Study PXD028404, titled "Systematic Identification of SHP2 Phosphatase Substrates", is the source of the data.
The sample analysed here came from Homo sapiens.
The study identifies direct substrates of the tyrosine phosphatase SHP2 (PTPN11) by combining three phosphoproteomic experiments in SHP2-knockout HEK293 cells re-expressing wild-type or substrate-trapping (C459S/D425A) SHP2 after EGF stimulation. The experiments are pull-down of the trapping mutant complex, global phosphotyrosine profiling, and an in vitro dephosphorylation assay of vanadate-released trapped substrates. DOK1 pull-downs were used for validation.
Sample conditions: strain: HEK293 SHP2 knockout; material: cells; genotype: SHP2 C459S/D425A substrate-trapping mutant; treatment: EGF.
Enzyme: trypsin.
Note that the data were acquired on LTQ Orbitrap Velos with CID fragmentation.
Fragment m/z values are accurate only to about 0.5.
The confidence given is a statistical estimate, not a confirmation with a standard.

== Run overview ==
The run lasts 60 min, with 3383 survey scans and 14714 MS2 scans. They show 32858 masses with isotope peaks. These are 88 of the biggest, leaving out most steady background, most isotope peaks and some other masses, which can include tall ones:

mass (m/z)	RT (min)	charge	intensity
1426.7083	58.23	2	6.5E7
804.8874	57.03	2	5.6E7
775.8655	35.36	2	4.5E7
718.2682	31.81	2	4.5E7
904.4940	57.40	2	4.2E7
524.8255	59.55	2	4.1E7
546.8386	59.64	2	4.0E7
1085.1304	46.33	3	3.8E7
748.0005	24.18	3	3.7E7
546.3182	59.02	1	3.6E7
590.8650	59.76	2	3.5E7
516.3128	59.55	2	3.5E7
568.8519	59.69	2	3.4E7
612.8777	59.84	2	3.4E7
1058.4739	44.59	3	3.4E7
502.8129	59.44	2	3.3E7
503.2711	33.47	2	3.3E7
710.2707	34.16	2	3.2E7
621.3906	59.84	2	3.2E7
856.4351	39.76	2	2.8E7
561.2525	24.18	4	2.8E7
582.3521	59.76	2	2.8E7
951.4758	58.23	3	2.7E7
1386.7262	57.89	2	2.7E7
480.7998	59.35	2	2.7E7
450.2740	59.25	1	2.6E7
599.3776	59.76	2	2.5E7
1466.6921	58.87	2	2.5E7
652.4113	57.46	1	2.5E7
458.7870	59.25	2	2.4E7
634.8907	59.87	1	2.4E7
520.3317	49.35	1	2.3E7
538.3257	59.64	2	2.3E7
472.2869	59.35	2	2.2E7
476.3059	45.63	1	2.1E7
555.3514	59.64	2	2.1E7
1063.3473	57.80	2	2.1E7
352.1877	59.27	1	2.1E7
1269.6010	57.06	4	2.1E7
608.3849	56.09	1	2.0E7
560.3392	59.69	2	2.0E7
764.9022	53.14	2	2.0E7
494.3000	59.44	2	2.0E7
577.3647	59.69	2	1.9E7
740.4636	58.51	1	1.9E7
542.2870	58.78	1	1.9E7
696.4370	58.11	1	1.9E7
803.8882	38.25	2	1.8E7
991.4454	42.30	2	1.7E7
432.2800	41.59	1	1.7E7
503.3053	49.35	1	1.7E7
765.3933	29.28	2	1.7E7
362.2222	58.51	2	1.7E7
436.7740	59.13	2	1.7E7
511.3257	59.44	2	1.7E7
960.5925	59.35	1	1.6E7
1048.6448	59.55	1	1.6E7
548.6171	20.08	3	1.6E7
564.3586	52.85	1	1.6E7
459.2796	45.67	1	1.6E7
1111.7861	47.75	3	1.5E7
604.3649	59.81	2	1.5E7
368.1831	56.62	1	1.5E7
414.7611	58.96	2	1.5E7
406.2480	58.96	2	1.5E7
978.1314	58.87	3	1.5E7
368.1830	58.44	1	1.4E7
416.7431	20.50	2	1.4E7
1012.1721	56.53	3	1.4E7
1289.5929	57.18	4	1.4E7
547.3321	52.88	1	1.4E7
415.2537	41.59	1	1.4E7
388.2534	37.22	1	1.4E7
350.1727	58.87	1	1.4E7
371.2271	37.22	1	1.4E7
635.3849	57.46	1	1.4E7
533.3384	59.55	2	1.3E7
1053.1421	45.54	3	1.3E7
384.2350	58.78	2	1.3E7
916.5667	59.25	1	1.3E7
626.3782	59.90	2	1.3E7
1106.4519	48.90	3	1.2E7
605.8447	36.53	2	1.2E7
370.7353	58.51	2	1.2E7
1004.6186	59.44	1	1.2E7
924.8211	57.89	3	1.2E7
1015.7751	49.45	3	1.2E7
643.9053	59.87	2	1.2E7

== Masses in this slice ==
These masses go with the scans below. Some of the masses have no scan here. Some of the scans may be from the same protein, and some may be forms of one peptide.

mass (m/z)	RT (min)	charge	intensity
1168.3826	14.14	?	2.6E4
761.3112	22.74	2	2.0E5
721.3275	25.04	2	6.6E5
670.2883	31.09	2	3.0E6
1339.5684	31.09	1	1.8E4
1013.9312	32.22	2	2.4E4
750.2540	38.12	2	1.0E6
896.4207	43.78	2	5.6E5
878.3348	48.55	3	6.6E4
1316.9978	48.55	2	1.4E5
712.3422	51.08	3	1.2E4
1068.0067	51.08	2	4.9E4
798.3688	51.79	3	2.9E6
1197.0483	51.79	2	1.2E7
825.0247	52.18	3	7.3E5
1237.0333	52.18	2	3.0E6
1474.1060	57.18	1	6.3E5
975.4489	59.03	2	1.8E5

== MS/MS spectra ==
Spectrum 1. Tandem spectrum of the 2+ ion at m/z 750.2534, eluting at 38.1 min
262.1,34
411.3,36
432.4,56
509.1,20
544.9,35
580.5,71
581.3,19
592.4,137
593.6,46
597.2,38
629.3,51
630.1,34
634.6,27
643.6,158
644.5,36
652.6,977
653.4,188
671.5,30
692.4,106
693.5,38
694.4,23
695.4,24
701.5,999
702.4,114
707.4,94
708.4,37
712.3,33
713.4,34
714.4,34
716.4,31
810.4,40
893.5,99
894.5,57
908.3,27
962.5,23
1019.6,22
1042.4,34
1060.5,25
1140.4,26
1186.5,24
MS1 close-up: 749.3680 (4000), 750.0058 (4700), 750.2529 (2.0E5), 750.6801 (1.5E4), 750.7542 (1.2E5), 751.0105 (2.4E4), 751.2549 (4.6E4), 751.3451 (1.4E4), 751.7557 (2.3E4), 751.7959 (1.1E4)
Matched peaks: 262.1 y_2 +SR; 432.4 y_4 +GL; 592.4 y_5 +C(cam); 707.4 y_6 +D; 893.5 y_7 +W; 1060.5 y_8 +S(ph); 908.3 b_8; 962.5 y_8-98; 1042.4 y_8-18; 1019.6 y_9-98; 1186.5 y_10-98; 629.3 y_11-98^2; 509.1 b_6-98; 695.4 b_7-98; 810.4 b_8-98; 1140.4 b_11-98; 701.5 p-98^2; 593.6 y_5 iso1; 708.4 y_6 iso1; 894.5 y_7 iso1
Assignment: SGAS(ph)GS(ph)WDC(cam)GLSR, probability 0.95

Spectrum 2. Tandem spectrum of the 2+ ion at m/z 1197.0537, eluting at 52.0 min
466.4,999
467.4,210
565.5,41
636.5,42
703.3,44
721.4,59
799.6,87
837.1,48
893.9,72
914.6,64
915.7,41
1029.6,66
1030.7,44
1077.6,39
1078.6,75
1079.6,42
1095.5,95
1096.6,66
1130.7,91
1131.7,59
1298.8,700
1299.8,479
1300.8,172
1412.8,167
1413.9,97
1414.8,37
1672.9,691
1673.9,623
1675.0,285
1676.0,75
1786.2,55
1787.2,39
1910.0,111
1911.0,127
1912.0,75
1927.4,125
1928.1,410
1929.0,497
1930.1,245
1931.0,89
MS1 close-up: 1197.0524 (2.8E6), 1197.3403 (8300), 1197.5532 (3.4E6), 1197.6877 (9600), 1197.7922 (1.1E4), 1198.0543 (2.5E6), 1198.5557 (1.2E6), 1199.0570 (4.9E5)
Matched peaks: 466.4 y_4; 565.5 y_5 +V; 636.5 y_6 +A; 799.6 y_7 +Y; 914.6 y_8 +D; 1029.6 y_9 +D; 1130.7 y_10 +T; 1298.8 y_12 +PA; 1412.8 y_13 +N; 1672.9 y_15 +PY; 837.1 y_15^2; 1786.2 y_16 +L; 893.9 y_16^2; 721.4 b_6; 1095.5 b_9 +PYN; 1928.1 b_17; 703.3 b_6-18; 1077.6 b_9-18; 1078.6 b_9-17; 1910.0 b_17-18; 467.4 y_4 iso1; 915.7 y_8 iso1; 1030.7 y_9 iso1; 1079.6 b_9-17 iso1; 1096.6 b_9 iso1; 1131.7 y_10 iso1; 1299.8 y_12 iso1; 1413.9 y_13 iso1; 1673.9 y_15 iso1; 1787.2 y_16 iso1; 1929.0 b_17 iso1
Assignment: EEGYELPYNPATDDYAVPPPR, probability 0.99

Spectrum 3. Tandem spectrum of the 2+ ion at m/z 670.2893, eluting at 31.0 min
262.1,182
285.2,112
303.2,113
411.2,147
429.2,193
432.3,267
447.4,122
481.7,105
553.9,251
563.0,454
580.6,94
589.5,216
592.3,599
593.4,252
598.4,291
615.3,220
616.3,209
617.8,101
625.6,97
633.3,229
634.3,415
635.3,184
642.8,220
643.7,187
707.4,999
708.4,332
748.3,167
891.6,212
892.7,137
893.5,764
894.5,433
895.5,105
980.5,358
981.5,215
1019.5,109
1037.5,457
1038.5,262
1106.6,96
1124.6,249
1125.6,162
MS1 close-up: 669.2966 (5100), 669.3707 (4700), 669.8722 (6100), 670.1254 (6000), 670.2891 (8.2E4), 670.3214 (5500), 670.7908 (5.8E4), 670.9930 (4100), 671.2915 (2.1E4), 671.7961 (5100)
Compared with scan 1, this peptide measures about 159.93 Da lighter. The peaks in common include that scan's y_2, y_4, y_5, y_6 and y_7. Shifted by that mass: scan 1's b_8 to 748.3.
Matched peaks: 262.1 y_2 +SR; 432.3 y_4 +GL; 592.3 y_5 +C(cam); 707.4 y_6 +D; 893.5 y_7 +W; 980.5 y_8 +S; 1037.5 y_9 +G; 1124.6 y_10 +S; 563.0 y_10^2; 598.4 y_11^2 +A; 303.2 b_4; 633.3 b_7 +GSW; 748.3 b_8 +D; 1019.5 y_9-18; 553.9 y_10-18^2; 589.5 y_11-18^2; 285.2 b_4-18; 429.2 b_6-18; 615.3 b_7-18; 447.4 y_7^2 or b_6; 593.4 y_5 iso1; 708.4 y_6 iso1; 894.5 y_7 iso1; 981.5 y_8 iso1; 1038.5 y_9 iso1; 1125.6 y_10 iso1
Assignment: SGASGSWDC(cam)GLSR, probability 0.99

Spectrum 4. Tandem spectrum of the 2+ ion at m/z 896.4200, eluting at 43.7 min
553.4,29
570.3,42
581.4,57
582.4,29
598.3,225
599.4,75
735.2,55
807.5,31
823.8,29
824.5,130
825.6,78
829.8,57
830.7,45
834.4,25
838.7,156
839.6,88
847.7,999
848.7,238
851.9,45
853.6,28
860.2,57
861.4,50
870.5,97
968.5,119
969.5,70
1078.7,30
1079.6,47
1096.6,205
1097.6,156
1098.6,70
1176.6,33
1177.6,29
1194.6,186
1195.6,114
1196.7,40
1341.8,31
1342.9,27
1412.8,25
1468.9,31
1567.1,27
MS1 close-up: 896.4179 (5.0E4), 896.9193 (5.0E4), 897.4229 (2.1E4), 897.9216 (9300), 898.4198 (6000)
Matched peaks: 968.5 y_10; 1194.6 y_12 +PE; 1341.8 y_13 +F; 1412.8 y_14 +A; 598.3 b_6; 824.5 b_8 +PE; 1079.6 b_11 +PGT; 853.6 y_9-18; 870.5 y_10-98; 1096.6 y_12-98; 1176.6 y_12-18; 1468.9 y_16-98; 581.4 b_6-17; 807.5 b_8-17; 847.7 p-98^2; 599.4 b_6 iso1; 825.6 b_8 iso1; 969.5 y_10 iso1; 1195.6 y_12 iso1; 1342.9 y_13 iso1
Assignment: PQGPAFPEPGTATGS(ph)GIK, probability 0.55 or PQGPAFPEPGTAT(ph)GSGIK, probability 0.25 or PQGPAFPEPGT(ph)ATGSGIK, probability 0.10
The site of the modification is ambiguous.

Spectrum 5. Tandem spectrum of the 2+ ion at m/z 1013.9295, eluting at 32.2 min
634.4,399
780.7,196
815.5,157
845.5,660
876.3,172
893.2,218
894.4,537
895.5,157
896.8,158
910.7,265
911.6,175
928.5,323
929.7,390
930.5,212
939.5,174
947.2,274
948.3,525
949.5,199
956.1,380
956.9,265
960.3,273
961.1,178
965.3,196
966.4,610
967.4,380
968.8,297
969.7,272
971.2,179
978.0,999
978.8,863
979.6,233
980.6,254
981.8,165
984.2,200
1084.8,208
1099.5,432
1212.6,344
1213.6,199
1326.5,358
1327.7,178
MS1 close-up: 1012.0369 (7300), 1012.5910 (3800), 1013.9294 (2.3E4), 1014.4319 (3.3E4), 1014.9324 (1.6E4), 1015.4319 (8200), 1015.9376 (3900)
Matched peaks: 634.4 y_5; 845.5 y_7 +PN; 1099.5 y_9 +SS(ph); 1212.6 y_10 +L; 1326.5 y_11 +N; 815.5 b_8; 928.5 b_9 +L; 965.3 p-98^2; 1213.6 y_10 iso1
Assignment: NGNTNSLNLSS(ph)PNPM(ox)ENK, probability 0.70 or NGNTNSLNLS(ph)SPNPM(ox)ENK, probability 0.15
The site of the modification is ambiguous.

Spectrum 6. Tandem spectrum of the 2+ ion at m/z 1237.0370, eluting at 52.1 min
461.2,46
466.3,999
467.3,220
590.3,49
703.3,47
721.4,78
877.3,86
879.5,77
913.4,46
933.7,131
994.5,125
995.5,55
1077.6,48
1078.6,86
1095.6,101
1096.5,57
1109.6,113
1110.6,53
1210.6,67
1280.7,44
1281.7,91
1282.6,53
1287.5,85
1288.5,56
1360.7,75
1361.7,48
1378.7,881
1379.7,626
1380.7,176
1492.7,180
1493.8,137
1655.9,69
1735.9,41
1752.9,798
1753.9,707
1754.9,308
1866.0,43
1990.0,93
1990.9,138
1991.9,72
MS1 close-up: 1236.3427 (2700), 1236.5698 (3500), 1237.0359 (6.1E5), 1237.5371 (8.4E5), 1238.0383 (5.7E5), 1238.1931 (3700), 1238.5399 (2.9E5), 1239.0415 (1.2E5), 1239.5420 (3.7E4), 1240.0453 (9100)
Against scan 2, this peptide measures about 79.97 Da heavier. Shared peaks include scan 2's b_6, b_9 and y_4. Shifted by that mass: that scan's y_7 to 879.5, y_8 to 994.5, y_9 to 1109.6, y_10 to 1210.6, y_12 to 1378.7.
Matched peaks: 466.3 y_4; 879.5 y_7 +Y(ph)AV; 994.5 y_8 +D; 1109.6 y_9 +D; 1210.6 y_10 +T; 1281.7 y_11 +A; 1378.7 y_12 +P; 1492.7 y_13 +N; 1655.9 y_14 +Y; 1752.9 y_15 +P; 877.3 y_15^2; 1866.0 y_16 +L; 933.7 y_16^2; 721.4 b_6; 1095.6 b_9 +PYN; 1360.7 y_12-18; 1735.9 y_15-17; 461.2 b_4-18; 590.3 b_5-18; 703.3 b_6-18; 1077.6 b_9-18; 1078.6 b_9-17; 1990.0 b_17-18; 1990.9 b_17-17; 467.3 y_4 iso1; 995.5 y_8 iso1; 1096.5 b_9 iso1; 1110.6 y_9 iso1; 1282.6 y_11 iso1; 1379.7 y_12 iso1; 1493.8 y_13 iso1; 1753.9 y_15 iso1; 1991.9 b_17-17 iso1
Assignment: EEGYELPYNPATDDY(ph)AVPPPR, probability 0.99

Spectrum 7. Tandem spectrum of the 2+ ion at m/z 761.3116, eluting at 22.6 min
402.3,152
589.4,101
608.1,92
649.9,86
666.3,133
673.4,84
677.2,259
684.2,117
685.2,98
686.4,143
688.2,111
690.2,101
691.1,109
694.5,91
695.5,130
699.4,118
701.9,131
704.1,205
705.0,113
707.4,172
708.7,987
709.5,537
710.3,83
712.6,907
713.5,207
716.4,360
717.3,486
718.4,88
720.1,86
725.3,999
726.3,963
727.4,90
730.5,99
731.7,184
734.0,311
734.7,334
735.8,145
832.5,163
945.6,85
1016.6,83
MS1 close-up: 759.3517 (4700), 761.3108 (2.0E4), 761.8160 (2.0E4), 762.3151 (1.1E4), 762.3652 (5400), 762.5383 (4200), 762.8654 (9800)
Matched peaks: 589.4 y_5; 832.5 y_6 +Y(ph); 945.6 y_7 +L; 1016.6 y_8 +A; 690.2 b_6; 712.6 p-98^2
Assignment: S(ph)HNSALY(ph)SQVQK, probability 0.55 or SHNS(ph)ALY(ph)SQVQK, probability 0.20 or S(ph)HNSALYS(ph)QVQK, probability 0.15 or anything else, probability 0.10
The site of the modification is ambiguous.

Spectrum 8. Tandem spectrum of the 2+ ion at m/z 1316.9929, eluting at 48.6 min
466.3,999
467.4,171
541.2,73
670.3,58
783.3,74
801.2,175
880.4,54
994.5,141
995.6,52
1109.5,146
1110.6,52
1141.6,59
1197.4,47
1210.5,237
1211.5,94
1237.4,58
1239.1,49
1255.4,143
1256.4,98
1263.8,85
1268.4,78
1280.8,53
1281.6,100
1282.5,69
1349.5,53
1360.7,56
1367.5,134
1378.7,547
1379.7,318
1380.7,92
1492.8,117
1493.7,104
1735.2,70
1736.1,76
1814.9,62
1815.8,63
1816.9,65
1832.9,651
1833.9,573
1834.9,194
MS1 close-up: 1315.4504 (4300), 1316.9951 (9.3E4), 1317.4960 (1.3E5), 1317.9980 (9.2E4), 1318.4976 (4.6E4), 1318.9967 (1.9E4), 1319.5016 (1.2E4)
Compared with scan 6, the neutral mass is about 159.91 Da heavier. The peaks in common include that scan's y_4, y_8, y_9, y_10, y_11, y_12 and y_13. Shifted by that mass: scan 6's b_9 to 1255.4.
Matched peaks: 466.3 y_4; 994.5 y_8; 1109.5 y_9 +D; 1210.5 y_10 +T; 1281.6 y_11 +A; 1378.7 y_12 +P; 1492.8 y_13 +N; 1832.9 y_15 +PY(ph); 801.2 b_6; 1141.6 b_8 +PY(ph); 1255.4 b_9 +N; 1360.7 y_12-18; 1814.9 y_15-18; 541.2 b_4-18; 670.3 b_5-18; 783.3 b_6-18; 880.4 b_7-18; 1237.4 b_9-18; 467.4 y_4 iso1; 995.6 y_8 iso1; 1110.6 y_9 iso1; 1211.5 y_10 iso1; 1256.4 b_9 iso1; 1282.5 y_11 iso1; 1379.7 y_12 iso1; 1493.7 y_13 iso1; 1833.9 y_15 iso1
Assignment: EEGY(ph)ELPY(ph)NPATDDY(ph)AVPPPR, probability 0.90

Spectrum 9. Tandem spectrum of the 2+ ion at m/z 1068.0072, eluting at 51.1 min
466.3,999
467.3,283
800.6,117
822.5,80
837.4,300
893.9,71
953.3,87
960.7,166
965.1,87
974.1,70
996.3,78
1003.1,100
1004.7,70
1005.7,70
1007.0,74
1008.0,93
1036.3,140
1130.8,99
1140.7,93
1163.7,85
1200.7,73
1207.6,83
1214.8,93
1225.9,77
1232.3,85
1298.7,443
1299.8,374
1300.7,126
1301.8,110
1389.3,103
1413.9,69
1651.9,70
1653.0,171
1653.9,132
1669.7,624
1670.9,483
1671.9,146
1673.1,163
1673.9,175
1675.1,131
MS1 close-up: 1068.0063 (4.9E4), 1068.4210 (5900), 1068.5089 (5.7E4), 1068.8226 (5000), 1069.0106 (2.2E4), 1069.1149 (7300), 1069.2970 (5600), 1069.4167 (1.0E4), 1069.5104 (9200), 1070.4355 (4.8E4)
Against scan 2, this peptide measures about 258.09 Da lighter. The peaks in common include that scan's y_4, y_10, y_12, y_15 and y_16^2. Moved by the same mass: that scan's b_9 to 837.4 (b_7 here), b_17 to 1669.7 (b_15 here).
Matched peaks: 466.3 y_4; 1130.8 y_10; 1298.7 y_12 +PA; 1673.1 y_15 +PYN; 893.9 y_16^2 +L; 837.4 b_7; 1005.7 b_9 +PA; 1669.7 b_15; 1651.9 b_15-18; 467.3 y_4 iso1; 1299.8 y_12 iso1; 1670.9 b_15 iso1; 1673.9 y_15 iso1
Assignment: GYELPYNPATDDYAVPPPR, probability 0.90

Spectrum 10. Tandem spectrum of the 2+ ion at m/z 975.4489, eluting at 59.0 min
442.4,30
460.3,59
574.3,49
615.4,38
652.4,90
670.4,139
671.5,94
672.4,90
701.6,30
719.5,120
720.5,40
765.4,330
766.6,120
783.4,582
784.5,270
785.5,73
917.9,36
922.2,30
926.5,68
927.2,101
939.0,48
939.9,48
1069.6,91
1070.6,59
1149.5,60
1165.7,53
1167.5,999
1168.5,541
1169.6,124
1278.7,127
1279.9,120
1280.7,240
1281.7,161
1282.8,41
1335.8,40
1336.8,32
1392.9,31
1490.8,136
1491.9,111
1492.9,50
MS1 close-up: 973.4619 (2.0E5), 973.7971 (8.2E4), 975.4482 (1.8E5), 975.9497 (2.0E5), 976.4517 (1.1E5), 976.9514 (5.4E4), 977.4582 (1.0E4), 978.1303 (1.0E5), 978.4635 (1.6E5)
Matched peaks: 615.4 y_6; 1167.5 y_12; 1280.7 y_13 +L; 1490.8 y_15 +PL; 670.4 b_7; 783.4 b_8 +L; 1165.7 b_12; 1278.7 b_13 +L; 1335.8 b_14 +G; 574.3 y_7-98; 1069.6 y_12-98; 1149.5 y_12-18; 442.4 b_5-18; 652.4 b_7-18; 765.4 b_8-18; 766.6 b_8-18 iso1; 784.5 b_8 iso1; 1168.5 y_12 iso1; 1281.7 y_13 iso1; 1336.8 b_14 iso1; 1491.9 y_15 iso1
Assignment: M(ox)GSPAPLLPGDLLGGGSDS(ph)I, probability 0.45 or M(ox)GSPAPLLPGDLLGGGS(ph)DSI, probability 0.45
The site of the modification is ambiguous.

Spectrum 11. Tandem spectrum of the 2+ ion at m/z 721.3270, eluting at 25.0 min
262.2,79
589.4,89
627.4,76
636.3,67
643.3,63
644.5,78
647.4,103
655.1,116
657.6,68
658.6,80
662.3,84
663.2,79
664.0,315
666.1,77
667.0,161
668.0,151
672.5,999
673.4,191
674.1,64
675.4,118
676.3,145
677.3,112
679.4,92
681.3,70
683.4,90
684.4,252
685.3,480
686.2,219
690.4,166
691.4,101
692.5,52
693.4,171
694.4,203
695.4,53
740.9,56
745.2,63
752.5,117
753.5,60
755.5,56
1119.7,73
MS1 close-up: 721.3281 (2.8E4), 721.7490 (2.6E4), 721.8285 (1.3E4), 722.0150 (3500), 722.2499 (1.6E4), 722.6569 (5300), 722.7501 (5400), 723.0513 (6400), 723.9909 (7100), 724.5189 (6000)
Matched peaks: 589.4 y_5; 752.5 y_6 +Y; 690.4 b_6; 1119.7 y_10-18; 755.5 b_7-98; 662.3 a_6; 672.5 p-98^2; 753.5 y_6 iso1
Assignment: S(ph)HNSALYSQVQK, probability 0.30 or SHNS(ph)ALYSQVQK, probability 0.30 or anything else, probability 0.40
The site of the modification is ambiguous.

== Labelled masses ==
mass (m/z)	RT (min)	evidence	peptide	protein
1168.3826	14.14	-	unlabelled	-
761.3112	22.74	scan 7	S(ph)HNSALY(ph)SQVQK (site uncertain)	DOK1
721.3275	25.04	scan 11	S(ph)HNSALYSQVQK (only a guess)	DOK1, if the peptide is right
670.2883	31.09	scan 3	SGASGSWDC(cam)GLSR	DOK1
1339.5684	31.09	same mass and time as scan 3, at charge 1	SGASGSWDC(cam)GLSR	DOK1
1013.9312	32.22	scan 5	NGNTNSLNLSS(ph)PNPM(ox)ENK (site uncertain)	TNRC6B
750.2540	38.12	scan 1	SGAS(ph)GS(ph)WDC(cam)GLSR	DOK1
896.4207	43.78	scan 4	PQGPAFPEPGTATGS(ph)GIK (site uncertain)	DOK1
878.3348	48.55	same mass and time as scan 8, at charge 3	EEGY(ph)ELPY(ph)NPATDDY(ph)AVPPPR	DOK1
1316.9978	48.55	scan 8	EEGY(ph)ELPY(ph)NPATDDY(ph)AVPPPR	DOK1
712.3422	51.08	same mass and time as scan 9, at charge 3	GYELPYNPATDDYAVPPPR	DOK1
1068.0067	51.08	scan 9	GYELPYNPATDDYAVPPPR	DOK1
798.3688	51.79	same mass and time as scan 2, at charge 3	EEGYELPYNPATDDYAVPPPR	DOK1
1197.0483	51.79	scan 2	EEGYELPYNPATDDYAVPPPR	DOK1
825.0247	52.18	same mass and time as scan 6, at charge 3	EEGYELPYNPATDDY(ph)AVPPPR	DOK1
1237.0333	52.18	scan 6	EEGYELPYNPATDDY(ph)AVPPPR	DOK1
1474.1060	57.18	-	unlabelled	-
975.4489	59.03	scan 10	M(ox)GSPAPLLPGDLLGGGSDS(ph)I (site uncertain)	TNRC6B

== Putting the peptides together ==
- Scans 1, 2, 3, 4, 6, 7, 8 and 9: 5 peptides of Docking protein 1 (DOK1, Q99704). These scans cover residues 395-415 and 425-467 of its 481 residues. Scan 11 may belong here too.
- Scans 5 and 10: 2 peptides of Trinucleotide repeat-containing gene 6B protein (TNRC6B, Q9UPQ9). These scans cover residues 375-392 and 1814-1833 of its 1833 residues.